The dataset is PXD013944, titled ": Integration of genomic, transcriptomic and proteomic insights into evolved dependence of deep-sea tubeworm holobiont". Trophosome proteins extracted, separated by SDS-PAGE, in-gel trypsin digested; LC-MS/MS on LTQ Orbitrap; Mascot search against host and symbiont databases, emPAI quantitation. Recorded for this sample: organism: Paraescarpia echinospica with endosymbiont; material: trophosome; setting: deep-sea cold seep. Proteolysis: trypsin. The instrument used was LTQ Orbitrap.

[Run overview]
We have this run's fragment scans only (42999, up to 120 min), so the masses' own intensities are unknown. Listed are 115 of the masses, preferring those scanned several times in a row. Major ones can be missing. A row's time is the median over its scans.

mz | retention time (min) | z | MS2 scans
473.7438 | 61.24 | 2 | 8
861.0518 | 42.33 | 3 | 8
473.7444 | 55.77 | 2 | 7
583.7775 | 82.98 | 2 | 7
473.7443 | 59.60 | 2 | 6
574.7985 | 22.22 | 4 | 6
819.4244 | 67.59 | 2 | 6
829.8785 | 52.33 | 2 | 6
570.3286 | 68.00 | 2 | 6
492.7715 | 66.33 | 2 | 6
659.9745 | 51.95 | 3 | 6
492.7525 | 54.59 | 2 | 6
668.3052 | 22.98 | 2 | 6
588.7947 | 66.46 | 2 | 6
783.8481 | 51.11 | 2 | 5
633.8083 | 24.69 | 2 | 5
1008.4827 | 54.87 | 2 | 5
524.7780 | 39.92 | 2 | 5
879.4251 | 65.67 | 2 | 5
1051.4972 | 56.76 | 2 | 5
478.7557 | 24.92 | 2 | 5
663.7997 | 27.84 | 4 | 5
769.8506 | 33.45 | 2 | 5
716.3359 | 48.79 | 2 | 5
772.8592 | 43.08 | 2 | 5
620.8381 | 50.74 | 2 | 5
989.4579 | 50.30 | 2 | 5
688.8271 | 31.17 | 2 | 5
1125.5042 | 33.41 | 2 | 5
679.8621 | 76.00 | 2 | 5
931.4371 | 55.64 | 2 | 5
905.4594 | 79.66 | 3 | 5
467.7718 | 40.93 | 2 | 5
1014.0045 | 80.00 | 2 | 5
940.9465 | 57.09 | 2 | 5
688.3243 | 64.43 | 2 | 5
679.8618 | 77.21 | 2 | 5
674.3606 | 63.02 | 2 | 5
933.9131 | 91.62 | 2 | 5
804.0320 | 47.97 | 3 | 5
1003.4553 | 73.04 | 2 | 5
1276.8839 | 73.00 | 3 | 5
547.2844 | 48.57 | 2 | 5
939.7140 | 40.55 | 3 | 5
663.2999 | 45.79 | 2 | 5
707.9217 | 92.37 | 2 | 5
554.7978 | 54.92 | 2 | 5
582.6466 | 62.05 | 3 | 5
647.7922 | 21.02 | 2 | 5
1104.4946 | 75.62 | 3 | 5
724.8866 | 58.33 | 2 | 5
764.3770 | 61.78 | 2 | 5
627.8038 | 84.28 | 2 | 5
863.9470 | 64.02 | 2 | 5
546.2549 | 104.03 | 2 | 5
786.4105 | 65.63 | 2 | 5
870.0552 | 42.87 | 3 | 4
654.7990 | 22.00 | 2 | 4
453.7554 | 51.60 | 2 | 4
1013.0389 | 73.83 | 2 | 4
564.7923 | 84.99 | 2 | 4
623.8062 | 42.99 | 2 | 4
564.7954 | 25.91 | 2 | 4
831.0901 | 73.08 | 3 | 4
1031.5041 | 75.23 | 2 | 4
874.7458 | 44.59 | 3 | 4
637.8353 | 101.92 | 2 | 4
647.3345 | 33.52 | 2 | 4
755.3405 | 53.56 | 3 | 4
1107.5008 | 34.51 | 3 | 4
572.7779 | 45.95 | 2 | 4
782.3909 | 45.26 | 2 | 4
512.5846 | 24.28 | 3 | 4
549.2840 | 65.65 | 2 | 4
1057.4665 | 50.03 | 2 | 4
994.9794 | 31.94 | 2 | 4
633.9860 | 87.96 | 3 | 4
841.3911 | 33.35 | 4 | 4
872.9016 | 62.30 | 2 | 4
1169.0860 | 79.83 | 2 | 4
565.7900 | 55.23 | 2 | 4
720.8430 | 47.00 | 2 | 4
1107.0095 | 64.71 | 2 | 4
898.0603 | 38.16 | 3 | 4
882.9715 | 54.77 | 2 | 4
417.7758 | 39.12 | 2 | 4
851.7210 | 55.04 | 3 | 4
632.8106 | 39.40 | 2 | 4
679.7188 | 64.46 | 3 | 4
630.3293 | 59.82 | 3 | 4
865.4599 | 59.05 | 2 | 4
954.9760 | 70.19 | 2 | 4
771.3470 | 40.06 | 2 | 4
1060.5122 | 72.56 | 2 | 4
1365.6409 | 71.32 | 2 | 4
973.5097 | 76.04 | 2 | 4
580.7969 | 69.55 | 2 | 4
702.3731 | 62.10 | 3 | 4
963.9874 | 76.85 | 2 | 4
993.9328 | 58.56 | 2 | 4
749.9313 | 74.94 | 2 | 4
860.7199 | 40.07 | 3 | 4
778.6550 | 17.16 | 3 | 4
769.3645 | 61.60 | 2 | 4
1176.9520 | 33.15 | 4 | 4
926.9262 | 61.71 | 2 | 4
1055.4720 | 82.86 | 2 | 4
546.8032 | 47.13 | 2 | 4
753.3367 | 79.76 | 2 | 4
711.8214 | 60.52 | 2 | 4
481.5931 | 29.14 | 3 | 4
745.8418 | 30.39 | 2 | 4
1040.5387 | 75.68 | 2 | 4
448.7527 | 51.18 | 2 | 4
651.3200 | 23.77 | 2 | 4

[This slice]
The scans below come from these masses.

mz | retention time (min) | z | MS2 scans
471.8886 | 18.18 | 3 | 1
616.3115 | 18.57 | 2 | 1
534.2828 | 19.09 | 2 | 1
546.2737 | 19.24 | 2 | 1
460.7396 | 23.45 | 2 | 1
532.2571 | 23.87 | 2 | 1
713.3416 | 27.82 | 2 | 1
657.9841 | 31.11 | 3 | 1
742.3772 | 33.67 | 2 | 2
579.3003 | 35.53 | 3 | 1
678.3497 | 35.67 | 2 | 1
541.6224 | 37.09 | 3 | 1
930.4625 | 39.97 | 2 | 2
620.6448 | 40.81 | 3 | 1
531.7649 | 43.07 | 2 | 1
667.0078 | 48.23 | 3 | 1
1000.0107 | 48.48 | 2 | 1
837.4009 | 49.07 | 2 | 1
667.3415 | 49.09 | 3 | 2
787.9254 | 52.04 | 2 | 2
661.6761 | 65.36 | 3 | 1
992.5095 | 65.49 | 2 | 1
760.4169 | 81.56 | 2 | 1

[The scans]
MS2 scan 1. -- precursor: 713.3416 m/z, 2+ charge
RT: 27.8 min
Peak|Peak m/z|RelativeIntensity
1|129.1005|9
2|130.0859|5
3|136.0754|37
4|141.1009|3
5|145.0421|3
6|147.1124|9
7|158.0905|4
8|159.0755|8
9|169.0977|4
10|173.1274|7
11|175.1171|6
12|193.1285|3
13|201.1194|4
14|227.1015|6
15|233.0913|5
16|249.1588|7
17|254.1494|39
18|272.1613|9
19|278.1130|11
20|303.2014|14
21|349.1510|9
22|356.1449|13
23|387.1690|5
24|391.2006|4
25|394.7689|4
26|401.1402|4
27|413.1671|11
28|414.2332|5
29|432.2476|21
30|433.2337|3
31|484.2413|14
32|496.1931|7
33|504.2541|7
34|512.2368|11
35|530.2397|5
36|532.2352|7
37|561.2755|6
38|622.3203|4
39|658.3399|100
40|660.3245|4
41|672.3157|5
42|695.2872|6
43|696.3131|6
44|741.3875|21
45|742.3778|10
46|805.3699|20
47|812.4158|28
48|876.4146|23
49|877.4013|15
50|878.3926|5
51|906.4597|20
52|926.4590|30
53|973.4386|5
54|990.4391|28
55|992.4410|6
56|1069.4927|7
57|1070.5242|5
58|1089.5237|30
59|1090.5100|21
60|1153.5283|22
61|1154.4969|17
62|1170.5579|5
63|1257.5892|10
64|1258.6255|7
Peak annotations:
147.11: y1 +K
303.20: y3 +GV
432.25: y4 +E
658.34: y6 +PE
805.37: y7 +M[+15.9949]
876.41: y8 +A
990.44: y9 +N
1153.53: y10 +Y
159.08: b2 +AS
272.16: b3 +I
129.10: y1-H2O
130.09: y1-NH3
414.23: y4-H2O
812.42: y8-CH4SO
926.46: y9-CH4SO
973.44: y9-NH3
1089.52: y10-CH4SO
254.15: b3-H2O
532.24: b5-NH3
227.10: internal-PE
278.11: internal-YN
349.15: internal-YNA
356.14: internal-PEE
413.17: internal-PEEG
512.24: internal-PEEGV
136.08: immonium Y
Top candidate: ASIYNAM[+15.9949]PEEGVK selected as M+1 [99%]

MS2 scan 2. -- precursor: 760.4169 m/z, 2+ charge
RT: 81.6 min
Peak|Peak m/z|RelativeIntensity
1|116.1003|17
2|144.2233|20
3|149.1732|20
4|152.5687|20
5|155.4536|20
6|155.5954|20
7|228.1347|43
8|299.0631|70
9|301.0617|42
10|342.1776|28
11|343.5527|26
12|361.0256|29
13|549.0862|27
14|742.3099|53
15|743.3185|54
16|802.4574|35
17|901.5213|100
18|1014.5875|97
Peak annotations:
802.46: y7
901.52: y8 +V
1014.59: y9 +I
228.13: b2 +LN
342.18: b3 +N
Top candidate: LNNYIVDLVQATR selected as M+1 [90%]

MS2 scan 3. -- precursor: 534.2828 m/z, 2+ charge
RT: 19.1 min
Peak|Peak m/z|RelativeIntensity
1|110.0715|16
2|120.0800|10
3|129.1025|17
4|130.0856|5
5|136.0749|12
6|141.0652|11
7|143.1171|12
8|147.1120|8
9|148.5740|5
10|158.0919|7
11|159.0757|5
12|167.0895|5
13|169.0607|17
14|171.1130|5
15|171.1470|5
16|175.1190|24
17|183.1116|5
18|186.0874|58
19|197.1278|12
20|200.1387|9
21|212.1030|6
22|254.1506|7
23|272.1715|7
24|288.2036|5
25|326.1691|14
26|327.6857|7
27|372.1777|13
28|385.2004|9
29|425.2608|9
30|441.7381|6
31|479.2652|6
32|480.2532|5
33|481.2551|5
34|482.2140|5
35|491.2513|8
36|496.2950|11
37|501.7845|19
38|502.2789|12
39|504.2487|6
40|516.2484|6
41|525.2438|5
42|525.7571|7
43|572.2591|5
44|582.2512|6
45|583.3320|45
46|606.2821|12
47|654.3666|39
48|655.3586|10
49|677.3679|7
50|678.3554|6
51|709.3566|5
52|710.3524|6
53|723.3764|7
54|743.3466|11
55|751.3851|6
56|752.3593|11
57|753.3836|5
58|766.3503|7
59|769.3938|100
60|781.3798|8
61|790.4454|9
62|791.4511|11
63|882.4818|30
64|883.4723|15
Peak annotations:
175.12: y1 +R
288.20: y2 +I
425.26: y3 +H
496.30: y4 +A
583.33: y5 +S
654.37: y6 +A
327.69: y6++
769.39: y7 +N[+0.9840]
385.20: y7++
882.48: y8 +L
441.74: y8++
186.09: b2 +AN
572.26: b6
479.27: y4-NH3
751.39: y7-H2O
752.36: y7-NH3
169.06: b2-NH3
158.09: a2
141.07: internal-AS-H2O
159.08: internal-AS
110.07: immonium H
Top candidate: ANLN[+0.9840]ASAHIR [99%]

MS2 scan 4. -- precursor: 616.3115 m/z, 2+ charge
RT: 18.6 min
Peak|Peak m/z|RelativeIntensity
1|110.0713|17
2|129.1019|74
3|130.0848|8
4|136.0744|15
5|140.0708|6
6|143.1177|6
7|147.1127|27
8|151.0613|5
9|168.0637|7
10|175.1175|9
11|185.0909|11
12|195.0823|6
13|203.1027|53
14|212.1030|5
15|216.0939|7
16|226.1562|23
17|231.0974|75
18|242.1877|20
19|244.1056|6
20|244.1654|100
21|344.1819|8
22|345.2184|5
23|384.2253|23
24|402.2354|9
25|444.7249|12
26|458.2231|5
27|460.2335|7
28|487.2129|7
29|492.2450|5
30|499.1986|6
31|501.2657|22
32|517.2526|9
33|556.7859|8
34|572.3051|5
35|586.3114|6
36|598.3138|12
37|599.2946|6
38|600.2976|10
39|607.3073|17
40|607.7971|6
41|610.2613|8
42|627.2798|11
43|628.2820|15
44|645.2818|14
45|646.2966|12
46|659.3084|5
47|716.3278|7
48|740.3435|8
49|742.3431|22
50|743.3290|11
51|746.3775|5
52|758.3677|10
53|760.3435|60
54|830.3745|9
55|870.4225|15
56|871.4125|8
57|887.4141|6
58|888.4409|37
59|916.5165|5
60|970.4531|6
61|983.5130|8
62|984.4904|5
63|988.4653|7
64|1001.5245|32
Peak annotations:
147.11: y1 +K
244.17: y2 +P
345.22: y3 +T
402.24: y4 +G
517.25: y5 +D
646.30: y6 +E
760.34: y7 +N
888.44: y8 +K
444.72: y8++
1001.52: y9 +L
501.27: y9++
231.10: b2 +TE
344.18: b3 +L
586.31: b5 +KN
887.41: b8 +EDG
988.47: b9 +T
129.10: y1-H2O
130.08: y1-NH3
226.16: y2-H2O
384.23: y4-H2O
742.34: y7-H2O
743.33: y7-NH3
870.42: y8-H2O
871.41: y8-NH3
983.51: y9-H2O
984.49: y9-NH3
556.79: y10-H2O++
970.45: b9-H2O
203.10: a2
607.31: precursor-H2O++
607.80: precursor-NH3++
242.19: internal-LK
487.21: internal-KNED
Top candidate: TELKNEDGTPK [99%]

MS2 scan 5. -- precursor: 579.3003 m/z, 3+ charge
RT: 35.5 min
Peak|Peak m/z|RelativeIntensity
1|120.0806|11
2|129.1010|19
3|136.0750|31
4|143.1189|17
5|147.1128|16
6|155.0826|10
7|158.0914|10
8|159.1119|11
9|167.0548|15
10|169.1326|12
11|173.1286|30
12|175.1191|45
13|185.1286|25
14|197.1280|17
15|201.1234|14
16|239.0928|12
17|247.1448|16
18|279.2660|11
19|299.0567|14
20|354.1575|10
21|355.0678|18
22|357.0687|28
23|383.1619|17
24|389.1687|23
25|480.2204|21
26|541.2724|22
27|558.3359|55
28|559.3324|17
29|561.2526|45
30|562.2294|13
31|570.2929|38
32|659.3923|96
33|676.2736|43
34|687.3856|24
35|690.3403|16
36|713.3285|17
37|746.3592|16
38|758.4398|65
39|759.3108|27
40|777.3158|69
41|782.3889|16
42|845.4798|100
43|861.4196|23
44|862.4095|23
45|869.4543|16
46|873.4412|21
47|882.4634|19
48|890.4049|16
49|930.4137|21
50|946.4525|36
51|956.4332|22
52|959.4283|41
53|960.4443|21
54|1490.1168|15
Peak annotations:
175.12: y1 +R
558.34: y5
659.39: y6 +T
758.44: y7 +V
845.48: y8 +S
561.25: b5
676.27: b6 +D
777.32: b7 +T
389.17: b7++
890.40: b8 +I
158.09: y1-NH3
759.31: b7-H2O
959.43: b9-H2O
480.22: b9-H2O++
862.41: a8
173.13: internal-IS-CO
201.12: internal-IS
Top candidate: M[+15.9949]RAGEDTISVTGNVLR selected as M+1 [99%]

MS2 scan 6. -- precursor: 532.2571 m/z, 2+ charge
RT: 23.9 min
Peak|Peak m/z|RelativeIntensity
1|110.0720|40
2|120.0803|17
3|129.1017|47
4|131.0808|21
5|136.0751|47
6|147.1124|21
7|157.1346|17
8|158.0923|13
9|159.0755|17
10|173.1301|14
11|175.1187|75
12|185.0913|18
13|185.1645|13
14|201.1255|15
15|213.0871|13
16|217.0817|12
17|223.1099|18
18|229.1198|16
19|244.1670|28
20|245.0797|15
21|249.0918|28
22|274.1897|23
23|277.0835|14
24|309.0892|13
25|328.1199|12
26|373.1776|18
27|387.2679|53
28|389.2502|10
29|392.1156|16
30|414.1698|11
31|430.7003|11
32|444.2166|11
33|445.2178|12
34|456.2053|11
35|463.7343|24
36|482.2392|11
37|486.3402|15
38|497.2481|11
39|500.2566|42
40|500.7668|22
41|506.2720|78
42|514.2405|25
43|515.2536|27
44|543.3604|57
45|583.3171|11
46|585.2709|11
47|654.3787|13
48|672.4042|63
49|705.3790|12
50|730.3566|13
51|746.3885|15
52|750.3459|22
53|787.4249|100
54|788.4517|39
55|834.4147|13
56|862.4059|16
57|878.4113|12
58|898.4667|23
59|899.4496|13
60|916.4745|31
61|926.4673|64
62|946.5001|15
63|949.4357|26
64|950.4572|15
Peak annotations:
175.12: y1 +R
274.19: y2 +V
387.27: y3 +L
486.34: y4 +V
543.36: y5 +G
672.40: y6 +E
787.42: y7 +D
916.47: y8 +E
277.08: b2 +M[+15.9949]E
392.12: b3 +D
158.09: y1-NH3
898.47: y8-H2O
899.45: y8-NH3
213.09: b2-CH4SO
249.09: a2
500.26: precursor-CH4SO++
Top candidate: M[+15.9949]EDEGVLVR [99%]

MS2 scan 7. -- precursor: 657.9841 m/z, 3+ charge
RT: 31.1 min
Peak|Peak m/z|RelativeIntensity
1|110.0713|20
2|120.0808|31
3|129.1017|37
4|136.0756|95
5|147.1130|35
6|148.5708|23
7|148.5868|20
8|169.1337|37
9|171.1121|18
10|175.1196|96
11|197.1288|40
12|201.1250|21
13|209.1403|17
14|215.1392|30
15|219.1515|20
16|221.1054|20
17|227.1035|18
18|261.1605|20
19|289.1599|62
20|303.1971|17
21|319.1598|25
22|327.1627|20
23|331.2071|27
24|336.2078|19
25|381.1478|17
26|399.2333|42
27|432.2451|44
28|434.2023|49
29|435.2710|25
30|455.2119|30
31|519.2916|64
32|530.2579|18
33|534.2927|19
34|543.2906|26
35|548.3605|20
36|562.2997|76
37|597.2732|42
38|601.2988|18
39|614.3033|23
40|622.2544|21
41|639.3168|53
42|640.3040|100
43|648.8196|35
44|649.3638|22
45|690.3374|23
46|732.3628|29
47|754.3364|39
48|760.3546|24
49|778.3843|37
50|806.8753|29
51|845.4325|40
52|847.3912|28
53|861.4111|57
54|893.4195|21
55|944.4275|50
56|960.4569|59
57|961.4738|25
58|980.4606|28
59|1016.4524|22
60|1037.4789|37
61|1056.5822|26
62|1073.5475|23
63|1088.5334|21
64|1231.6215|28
Peak annotations:
175.12: y1 +R
519.29: y5
778.38: y7 +C[+57.0215]V
893.42: y8 +D
980.46: y9 +S
1037.48: y10 +G
336.21: b3 +HVV
435.27: b4 +V
548.36: b5 +I
303.20: b6++ +G
760.35: y16-H2O++
209.14: a2
110.07: immonium H
Top candidate: HVVVIGGGDTGSDC[+57.0215]VGTSVR [90%]

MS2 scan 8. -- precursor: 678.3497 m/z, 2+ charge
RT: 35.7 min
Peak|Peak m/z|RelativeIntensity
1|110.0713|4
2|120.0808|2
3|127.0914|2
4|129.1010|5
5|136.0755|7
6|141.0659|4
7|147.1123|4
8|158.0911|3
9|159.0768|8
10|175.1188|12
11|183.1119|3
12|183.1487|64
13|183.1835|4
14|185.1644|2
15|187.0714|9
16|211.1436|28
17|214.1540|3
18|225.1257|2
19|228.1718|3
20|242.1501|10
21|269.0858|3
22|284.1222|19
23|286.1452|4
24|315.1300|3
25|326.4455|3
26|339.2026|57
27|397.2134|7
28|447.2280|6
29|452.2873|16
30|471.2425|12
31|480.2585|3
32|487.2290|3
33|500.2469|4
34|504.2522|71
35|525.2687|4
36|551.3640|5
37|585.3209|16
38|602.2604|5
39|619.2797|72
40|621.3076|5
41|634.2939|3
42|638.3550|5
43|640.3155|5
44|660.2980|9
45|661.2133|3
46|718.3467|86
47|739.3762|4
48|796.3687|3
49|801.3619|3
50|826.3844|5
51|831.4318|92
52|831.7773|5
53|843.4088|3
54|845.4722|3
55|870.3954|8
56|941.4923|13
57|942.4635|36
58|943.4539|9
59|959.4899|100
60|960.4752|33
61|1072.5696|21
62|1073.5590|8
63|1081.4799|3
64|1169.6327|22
Peak annotations:
175.12: y1 +R
447.23: y4 +GSQ
504.25: y5 +G
619.28: y6 +D
718.35: y7 +V
831.43: y8 +L
959.49: y9 +Q
1072.57: y10 +I
1169.63: y11 +P
585.32: y11++
187.07: b2 +GE
284.12: b3 +P
397.21: b4 +I
525.27: b5 +Q
638.36: b6 +L
158.09: y1-NH3
487.23: y5-NH3
602.26: y6-NH3
941.49: y9-H2O
942.46: y9-NH3
471.24: y9-H2O++
159.08: a2
183.15: internal-PI-CO
211.14: internal-PI
214.15: internal-IQ-CO
242.15: internal-IQ
339.20: internal-PIQ
452.29: internal-PIQL
Top candidate: GEPIQLVDGGSQR [99%]

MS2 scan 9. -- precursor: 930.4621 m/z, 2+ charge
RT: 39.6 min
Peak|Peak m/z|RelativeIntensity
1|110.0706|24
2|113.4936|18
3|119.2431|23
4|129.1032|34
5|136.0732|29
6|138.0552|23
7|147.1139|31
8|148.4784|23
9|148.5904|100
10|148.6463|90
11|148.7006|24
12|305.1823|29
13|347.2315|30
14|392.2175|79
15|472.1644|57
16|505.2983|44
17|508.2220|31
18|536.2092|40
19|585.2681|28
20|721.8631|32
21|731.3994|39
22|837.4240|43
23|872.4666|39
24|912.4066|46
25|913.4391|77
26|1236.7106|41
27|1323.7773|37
Peak annotations:
147.11: y1 +K
305.18: y3 +GT
392.22: y4 +S
505.30: y5 +L
872.47: y16++
536.21: b5
129.10: y1-H2O
110.07: immonium H
Top candidate: DAPDHSKEDFVLLSGTK selected as M+1 [90%]

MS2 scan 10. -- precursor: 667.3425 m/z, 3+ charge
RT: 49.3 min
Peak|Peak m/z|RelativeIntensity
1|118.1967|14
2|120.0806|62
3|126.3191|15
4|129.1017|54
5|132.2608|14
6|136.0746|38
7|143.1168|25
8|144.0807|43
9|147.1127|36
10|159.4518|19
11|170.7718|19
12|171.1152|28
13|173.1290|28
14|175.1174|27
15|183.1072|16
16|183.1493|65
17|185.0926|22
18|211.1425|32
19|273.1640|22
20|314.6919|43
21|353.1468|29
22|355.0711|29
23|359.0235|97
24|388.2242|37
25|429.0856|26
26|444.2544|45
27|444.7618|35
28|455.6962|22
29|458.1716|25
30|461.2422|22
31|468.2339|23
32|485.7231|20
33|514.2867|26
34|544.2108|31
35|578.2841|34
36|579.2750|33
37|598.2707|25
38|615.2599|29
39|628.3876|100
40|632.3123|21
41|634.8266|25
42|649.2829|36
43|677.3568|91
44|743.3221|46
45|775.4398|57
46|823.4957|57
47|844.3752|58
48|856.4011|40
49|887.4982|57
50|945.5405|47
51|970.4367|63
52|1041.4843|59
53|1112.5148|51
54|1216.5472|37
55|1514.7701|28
Peak annotations:
147.11: y1 +K
677.36: y6
887.50: y8 +PI
444.25: y8++
544.21: b5
615.26: b6 +A
743.32: b7 +Q
856.40: b8 +L
970.44: b10 +GG
485.72: b10++
1041.48: b11 +A
1112.51: b12 +A
129.10: y1-H2O
120.08: immonium F
Top candidate: DSFGHAQLGGAAPIVANM[+15.9949]VK selected as M+1 [90%]

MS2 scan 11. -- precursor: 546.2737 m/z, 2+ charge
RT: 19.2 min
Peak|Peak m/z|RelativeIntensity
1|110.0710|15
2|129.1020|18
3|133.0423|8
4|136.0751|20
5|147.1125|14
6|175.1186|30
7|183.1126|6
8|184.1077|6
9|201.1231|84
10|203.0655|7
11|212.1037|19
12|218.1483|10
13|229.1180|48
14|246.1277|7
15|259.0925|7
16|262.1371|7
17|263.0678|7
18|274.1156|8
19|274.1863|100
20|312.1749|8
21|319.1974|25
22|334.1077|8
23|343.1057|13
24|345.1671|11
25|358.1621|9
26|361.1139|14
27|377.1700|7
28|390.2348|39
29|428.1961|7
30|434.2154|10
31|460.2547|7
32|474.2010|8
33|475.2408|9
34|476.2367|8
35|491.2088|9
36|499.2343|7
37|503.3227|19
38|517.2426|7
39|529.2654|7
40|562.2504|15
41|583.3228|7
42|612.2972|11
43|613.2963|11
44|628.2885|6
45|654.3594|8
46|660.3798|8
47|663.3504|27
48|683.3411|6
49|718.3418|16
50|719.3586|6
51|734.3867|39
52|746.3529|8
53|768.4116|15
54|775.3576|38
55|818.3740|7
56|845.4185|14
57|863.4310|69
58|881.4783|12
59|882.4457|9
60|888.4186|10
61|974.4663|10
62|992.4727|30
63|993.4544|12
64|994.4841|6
Peak annotations:
147.11: y1 +K
218.15: y2 +A
319.20: y3 +T
390.23: y4 +A
503.32: y5 +I
663.35: y6 +C[+57.0215]
734.39: y7 +A
863.43: y8 +E
992.47: y9 +E
229.12: b2 +VE
358.16: b3 +E
129.10: y1-H2O
845.42: y8-H2O
974.47: y9-H2O
201.12: a2
259.09: internal-EE
474.20: internal-EAC[+57.0215]I
133.04: immonium C(cam)
Top candidate: VEEAC[+57.0215]IATAK [99%]

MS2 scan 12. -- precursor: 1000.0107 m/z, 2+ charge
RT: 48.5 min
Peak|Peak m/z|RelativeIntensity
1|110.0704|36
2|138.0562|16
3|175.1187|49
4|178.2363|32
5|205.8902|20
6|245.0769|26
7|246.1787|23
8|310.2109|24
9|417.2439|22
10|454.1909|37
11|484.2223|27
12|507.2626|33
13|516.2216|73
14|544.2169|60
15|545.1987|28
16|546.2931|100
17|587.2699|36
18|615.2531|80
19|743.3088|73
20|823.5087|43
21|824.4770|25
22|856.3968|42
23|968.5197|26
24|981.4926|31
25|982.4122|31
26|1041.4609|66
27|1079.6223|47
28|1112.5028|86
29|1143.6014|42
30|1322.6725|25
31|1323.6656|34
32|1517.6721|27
Peak annotations:
246.18: y2 +VK
507.26: y4 +NM[+15.9949]
1143.60: y12
544.22: b5
615.25: b6 +A
743.31: b7 +Q
856.40: b8 +L
1041.46: b11 +GGA
1112.50: b12 +A
1322.67: b14 +PI
823.51: y8-CH4SO
1079.62: y12-CH4SO
516.22: a5
310.21: internal-PIV
110.07: immonium H
1323.67: b14 iso1
Top candidate: DSFGHAQLGGAAPIVANM[+15.9949]VK [90%]

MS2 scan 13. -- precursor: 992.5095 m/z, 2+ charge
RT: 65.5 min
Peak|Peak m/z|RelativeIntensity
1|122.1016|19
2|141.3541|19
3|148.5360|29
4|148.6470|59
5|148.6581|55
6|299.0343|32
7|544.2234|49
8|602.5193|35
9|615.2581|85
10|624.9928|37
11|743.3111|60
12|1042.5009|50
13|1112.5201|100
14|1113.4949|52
Peak annotations:
544.22: b5
615.26: b6 +A
743.31: b7 +Q
1112.52: b12
Top candidate: DSFGHAQLGGAAPIVANMVK selected as M+1 [60%]

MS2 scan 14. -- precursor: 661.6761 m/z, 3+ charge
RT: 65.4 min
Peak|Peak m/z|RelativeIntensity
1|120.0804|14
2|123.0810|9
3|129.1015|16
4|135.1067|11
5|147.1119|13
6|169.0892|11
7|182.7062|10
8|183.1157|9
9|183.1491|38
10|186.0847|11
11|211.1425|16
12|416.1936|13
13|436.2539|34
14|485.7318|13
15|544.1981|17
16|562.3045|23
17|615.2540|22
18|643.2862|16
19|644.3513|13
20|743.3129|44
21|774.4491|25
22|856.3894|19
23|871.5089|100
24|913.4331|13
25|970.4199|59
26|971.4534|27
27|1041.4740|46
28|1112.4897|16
Against scan 12, this peptide measures about 16.00 Da lighter. Shared peaks include scan 12's b6, b7, b8, b11 and b12.
Peak annotations:
147.11: y1 +K
562.30: y5
774.45: y7 +IV
871.51: y8 +P
436.25: y8++
615.25: b6
743.31: b7 +Q
856.39: b8 +L
913.43: b9 +G
970.42: b10 +G
485.73: b10++
1041.47: b11 +A
1112.49: b12 +A
129.10: y1-H2O
644.35: y6-NH3
183.15: internal-PI-CO
211.14: internal-PI
416.19: internal-VANM
120.08: immonium F
Top candidate: DSFGHAQLGGAAPIVANMVK [99%]

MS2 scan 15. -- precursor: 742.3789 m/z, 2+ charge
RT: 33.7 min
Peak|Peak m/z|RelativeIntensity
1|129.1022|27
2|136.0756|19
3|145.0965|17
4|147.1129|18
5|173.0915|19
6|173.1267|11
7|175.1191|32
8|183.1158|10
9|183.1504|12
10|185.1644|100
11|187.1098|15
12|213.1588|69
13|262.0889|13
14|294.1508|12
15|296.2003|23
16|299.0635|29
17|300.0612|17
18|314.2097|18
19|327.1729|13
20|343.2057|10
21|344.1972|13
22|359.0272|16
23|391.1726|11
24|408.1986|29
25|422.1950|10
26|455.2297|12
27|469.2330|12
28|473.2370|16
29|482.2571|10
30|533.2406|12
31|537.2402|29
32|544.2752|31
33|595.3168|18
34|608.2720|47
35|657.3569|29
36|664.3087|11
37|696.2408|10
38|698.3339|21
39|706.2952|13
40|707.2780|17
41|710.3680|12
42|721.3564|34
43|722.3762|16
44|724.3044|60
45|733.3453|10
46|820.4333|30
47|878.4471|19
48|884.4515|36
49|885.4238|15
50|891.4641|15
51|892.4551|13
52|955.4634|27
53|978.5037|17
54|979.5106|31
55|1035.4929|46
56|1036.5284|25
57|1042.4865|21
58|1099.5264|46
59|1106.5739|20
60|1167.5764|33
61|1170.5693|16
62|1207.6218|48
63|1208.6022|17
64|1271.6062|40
Peak annotations:
147.11: y1 +K
294.15: y2 +M[+15.9949]
408.20: y3 +N
537.24: y4 +E
608.27: y5 +A
721.36: y6 +L
955.46: y8 +AY
1042.49: y9 +S
1099.53: y10 +G
1170.57: y11 +A
1271.61: y12 +T
213.16: b2 +IV
314.21: b3 +T
129.10: y1-H2O
344.20: y3-CH4SO
391.17: y3-NH3
473.24: y4-CH4SO
544.28: y5-CH4SO
891.46: y8-CH4SO
469.23: y8-H2O++
978.50: y9-CH4SO
296.20: b3-H2O
185.16: a2
136.08: immonium Y
Top candidate: IVTAGSAYLAENM[+15.9949]K [99%]

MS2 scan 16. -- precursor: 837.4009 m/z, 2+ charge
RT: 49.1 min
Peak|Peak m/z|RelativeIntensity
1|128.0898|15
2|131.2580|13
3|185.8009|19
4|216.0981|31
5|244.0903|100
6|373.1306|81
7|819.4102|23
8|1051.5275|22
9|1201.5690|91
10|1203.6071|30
Peak annotations:
1201.57: y11
244.09: b2 +NE
373.13: b3 +E
216.10: a2
Top candidate: NEEVPSSDDVLGHFK selected as M+1 [60%]

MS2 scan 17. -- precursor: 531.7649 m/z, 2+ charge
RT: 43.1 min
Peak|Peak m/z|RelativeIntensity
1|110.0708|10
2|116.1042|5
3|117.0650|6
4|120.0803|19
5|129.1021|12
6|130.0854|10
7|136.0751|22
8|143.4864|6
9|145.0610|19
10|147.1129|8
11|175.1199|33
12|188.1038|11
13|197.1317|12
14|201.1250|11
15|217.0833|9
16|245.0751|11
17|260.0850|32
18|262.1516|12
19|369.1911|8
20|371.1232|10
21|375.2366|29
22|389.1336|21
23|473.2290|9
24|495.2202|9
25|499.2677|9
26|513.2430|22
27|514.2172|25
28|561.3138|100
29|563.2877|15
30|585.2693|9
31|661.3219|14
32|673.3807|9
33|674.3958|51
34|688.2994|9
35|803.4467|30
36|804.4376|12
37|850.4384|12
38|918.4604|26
Peak annotations:
175.12: y1 +R
375.24: y3 +TV
561.31: y4 +W
674.40: y5 +I
803.45: y6 +E
918.46: y7 +D
145.06: b2 +SG
260.09: b3 +D
389.13: b4 +E
688.30: b6 +IW
371.12: b4-H2O
117.07: a2
201.13: internal-TV
217.08: internal-DE-CO
245.08: internal-DE
Top candidate: SGDEIWTVR [99%]

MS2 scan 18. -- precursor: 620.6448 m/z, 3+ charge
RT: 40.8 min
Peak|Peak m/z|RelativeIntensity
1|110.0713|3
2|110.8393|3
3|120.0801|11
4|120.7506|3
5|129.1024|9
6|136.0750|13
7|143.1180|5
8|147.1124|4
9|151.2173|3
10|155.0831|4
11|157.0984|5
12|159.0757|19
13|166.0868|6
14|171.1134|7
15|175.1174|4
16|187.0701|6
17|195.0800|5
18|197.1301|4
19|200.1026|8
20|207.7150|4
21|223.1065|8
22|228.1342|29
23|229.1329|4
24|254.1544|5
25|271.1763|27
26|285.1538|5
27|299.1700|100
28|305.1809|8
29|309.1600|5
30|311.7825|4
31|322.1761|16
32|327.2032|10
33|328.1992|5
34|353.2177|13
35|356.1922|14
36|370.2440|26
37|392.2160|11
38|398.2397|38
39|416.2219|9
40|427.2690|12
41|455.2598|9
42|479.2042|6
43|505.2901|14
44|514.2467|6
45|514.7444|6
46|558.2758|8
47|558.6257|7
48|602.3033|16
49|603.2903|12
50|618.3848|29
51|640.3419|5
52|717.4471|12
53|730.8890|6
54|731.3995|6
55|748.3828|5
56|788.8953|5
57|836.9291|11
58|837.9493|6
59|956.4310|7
Peak annotations:
147.11: y1 +K
305.18: y3 +GT
392.22: y4 +S
505.29: y5 +L
618.38: y6 +L
717.45: y7 +V
730.89: y13++
836.93: y15++ +PD
187.07: b2 +DA
129.10: y1-H2O
159.08: a2
110.07: immonium H
120.08: immonium F
Top candidate: DAPDHSKEDFVLLSGTK selected as M+1 [99%]

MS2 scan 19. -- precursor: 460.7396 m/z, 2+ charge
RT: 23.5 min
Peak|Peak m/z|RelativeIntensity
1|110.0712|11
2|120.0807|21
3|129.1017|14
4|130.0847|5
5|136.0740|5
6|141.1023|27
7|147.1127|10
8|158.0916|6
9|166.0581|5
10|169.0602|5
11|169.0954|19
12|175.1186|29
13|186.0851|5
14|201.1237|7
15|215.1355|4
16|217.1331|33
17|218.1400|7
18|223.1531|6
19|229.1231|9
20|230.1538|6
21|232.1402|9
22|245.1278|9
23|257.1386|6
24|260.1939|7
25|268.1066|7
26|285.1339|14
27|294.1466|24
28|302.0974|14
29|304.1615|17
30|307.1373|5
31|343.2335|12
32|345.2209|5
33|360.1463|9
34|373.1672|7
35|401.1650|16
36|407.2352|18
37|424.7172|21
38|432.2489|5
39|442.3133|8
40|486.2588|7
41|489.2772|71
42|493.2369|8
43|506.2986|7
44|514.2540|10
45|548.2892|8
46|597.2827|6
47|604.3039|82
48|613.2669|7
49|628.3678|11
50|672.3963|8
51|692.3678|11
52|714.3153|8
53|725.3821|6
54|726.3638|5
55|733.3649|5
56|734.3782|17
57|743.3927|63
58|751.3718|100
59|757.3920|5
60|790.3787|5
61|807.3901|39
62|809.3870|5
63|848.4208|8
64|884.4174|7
Peak annotations:
175.12: y1 +R
345.22: y3 +VA
432.25: y4 +S
489.28: y5 +G
604.30: y6 +D
751.37: y7 +F
848.42: y8 +P
424.72: y8++
169.10: b2 +AP
158.09: y1-NH3
294.15: y6-NH3++
733.36: y7-H2O
141.10: a2
217.13: internal-PF-CO
245.13: internal-PF
120.08: immonium F
Top candidate: APFDGSVAR selected as M+1 [90%]

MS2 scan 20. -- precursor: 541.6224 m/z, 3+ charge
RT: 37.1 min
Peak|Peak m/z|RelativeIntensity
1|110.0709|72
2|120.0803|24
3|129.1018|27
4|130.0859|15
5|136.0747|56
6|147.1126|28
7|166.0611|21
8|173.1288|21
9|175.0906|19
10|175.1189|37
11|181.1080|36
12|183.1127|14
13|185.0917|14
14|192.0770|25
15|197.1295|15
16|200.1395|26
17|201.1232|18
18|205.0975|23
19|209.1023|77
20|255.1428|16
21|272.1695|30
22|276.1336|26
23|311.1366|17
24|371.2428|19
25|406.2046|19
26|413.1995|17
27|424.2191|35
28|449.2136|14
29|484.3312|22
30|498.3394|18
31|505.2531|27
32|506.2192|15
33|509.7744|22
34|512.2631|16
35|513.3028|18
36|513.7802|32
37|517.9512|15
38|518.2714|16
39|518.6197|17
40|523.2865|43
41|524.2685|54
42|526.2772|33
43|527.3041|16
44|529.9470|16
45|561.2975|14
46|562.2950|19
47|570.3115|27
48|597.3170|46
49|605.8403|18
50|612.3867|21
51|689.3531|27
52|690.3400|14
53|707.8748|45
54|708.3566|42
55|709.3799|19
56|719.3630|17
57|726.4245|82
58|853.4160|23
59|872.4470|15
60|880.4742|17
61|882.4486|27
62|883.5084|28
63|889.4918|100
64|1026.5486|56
Peak annotations:
175.12: y1 +R
272.17: y2 +P
371.24: y3 +V
484.33: y4 +I
612.39: y5 +Q
726.42: y6 +N
889.49: y7 +Y
1026.55: y8 +H
513.78: y8++
570.31: y9++ +I
605.84: y10++ +A
707.87: y12++ +GF
209.10: b2 +AH
413.20: b4 +GF
597.32: b6 +AI
449.21: b8++ +HY
255.14: y2-NH3
872.45: y7-NH3
181.11: a2
197.13: internal-VP
205.10: internal-GF
276.13: internal-GFA
110.07: immonium H
120.08: immonium F
136.07: immonium Y
Top candidate: AHGFAIHYNQIVPR [99%]

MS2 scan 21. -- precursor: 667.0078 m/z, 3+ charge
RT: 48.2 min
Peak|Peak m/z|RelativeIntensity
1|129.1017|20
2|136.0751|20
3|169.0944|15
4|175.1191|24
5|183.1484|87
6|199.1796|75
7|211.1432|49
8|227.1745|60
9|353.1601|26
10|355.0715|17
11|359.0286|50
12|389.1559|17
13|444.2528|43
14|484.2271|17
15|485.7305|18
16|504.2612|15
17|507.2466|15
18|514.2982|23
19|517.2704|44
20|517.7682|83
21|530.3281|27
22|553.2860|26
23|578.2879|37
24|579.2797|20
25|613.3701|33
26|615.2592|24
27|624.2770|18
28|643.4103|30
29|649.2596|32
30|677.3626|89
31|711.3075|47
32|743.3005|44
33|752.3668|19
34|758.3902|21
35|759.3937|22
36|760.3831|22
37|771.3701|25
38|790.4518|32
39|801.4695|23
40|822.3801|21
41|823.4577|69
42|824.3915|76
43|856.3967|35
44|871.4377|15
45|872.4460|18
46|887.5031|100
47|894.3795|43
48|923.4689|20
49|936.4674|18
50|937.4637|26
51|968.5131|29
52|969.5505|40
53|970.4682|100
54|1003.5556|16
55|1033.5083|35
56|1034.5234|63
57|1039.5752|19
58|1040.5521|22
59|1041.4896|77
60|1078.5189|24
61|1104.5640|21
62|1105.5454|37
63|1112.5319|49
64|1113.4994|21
Same neutral mass as scan 12, at another charge and at about the same time. The peaks in common include that scan's b6, b7 and b8.
Peak annotations:
578.29: y5
677.36: y6 +V
790.45: y7 +I
887.50: y8 +P
444.25: y8++
615.26: b6
743.30: b7 +Q
856.40: b8 +L
485.73: b10++ +GG
1041.49: b11 +A
1112.53: b12 +A
129.10: y1-H2O
514.30: y5-CH4SO
613.37: y6-CH4SO
Top candidate: DSFGHAQLGGAAPIVANM[+15.9949]VK [90%]

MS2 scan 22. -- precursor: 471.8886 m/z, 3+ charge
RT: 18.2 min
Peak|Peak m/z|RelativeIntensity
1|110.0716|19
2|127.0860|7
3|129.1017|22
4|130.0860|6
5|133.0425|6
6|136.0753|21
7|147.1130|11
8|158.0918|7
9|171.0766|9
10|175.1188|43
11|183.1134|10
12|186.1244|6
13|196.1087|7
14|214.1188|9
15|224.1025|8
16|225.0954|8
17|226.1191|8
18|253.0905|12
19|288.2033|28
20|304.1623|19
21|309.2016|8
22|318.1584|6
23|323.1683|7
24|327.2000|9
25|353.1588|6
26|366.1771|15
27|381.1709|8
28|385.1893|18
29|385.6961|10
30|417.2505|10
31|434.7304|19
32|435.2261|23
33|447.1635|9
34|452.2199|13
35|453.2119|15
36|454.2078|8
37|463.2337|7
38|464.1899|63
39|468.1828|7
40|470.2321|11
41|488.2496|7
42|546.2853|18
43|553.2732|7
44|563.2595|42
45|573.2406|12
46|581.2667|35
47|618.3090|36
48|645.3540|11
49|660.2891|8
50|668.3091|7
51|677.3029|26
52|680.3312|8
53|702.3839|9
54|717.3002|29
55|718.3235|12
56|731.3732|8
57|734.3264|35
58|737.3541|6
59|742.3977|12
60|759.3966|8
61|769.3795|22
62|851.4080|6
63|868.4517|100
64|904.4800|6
Peak annotations:
175.12: y1 +R
304.16: y2 +E
464.19: y3 +C[+57.0215]
563.26: y4 +V
677.30: y5 +N
734.33: y6 +G
366.18: b3 +IDH
453.21: b4 +S
581.27: b5 +Q
680.33: b6 +V
737.35: b7 +G
851.41: b8 +N
158.09: y1-NH3
447.16: y3-NH3
660.29: y5-NH3
717.30: y6-NH3
553.27: a5
353.16: internal-HSQ
468.18: internal-DHSQ
110.07: immonium H
133.04: immonium C(cam)
Top candidate: IDHSQVGNVC[+57.0215]ER [99%]

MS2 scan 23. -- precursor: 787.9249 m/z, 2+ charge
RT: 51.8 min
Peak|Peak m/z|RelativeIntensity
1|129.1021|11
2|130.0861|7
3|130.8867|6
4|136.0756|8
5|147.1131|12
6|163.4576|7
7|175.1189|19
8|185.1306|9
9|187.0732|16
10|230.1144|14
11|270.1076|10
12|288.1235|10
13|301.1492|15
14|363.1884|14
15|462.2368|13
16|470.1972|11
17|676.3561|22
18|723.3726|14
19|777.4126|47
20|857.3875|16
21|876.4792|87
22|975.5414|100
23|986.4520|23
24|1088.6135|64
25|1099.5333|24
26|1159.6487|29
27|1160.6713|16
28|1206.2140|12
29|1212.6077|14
Peak annotations:
175.12: y1 +R
462.24: y4 +GTE
676.36: y6 +TL
777.41: y7 +T
876.48: y8 +V
975.54: y9 +V
1088.61: y10 +L
1159.65: y11 +A
187.07: b2 +GE
288.12: b3 +T
270.11: b3-H2O
470.20: b5-NH3
185.13: internal-AL
230.11: internal-TQ
301.15: internal-TQA
Top candidate: GETQALVVTTLGTER [99%]

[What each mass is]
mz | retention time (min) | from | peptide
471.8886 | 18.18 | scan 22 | IDHSQVGNVC[+57.0215]ER
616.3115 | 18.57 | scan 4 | TELKNEDGTPK
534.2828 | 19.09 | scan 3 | ANLN[+0.9840]ASAHIR
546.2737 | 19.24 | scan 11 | VEEAC[+57.0215]IATAK
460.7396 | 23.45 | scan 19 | APFDGSVAR selected as M+1
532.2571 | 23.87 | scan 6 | M[+15.9949]EDEGVLVR
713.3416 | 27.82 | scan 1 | ASIYNAM[+15.9949]PEEGVK selected as M+1
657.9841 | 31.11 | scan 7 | HVVVIGGGDTGSDC[+57.0215]VGTSVR
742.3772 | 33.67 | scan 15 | IVTAGSAYLAENM[+15.9949]K
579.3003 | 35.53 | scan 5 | M[+15.9949]RAGEDTISVTGNVLR selected as M+1
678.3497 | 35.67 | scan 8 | GEPIQLVDGGSQR
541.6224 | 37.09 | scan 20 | AHGFAIHYNQIVPR
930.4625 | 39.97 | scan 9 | DAPDHSKEDFVLLSGTK selected as M+1
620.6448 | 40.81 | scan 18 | DAPDHSKEDFVLLSGTK selected as M+1
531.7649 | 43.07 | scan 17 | SGDEIWTVR
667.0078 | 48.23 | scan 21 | DSFGHAQLGGAAPIVANM[+15.9949]VK
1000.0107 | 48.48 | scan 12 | DSFGHAQLGGAAPIVANM[+15.9949]VK
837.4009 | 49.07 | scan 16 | NEEVPSSDDVLGHFK selected as M+1 (uncertain)
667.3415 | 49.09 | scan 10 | DSFGHAQLGGAAPIVANM[+15.9949]VK selected as M+1
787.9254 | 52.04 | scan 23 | GETQALVVTTLGTER
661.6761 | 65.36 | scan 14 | DSFGHAQLGGAAPIVANMVK
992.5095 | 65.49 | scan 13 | DSFGHAQLGGAAPIVANMVK selected as M+1 (uncertain)
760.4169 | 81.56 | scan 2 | LNNYIVDLVQATR selected as M+1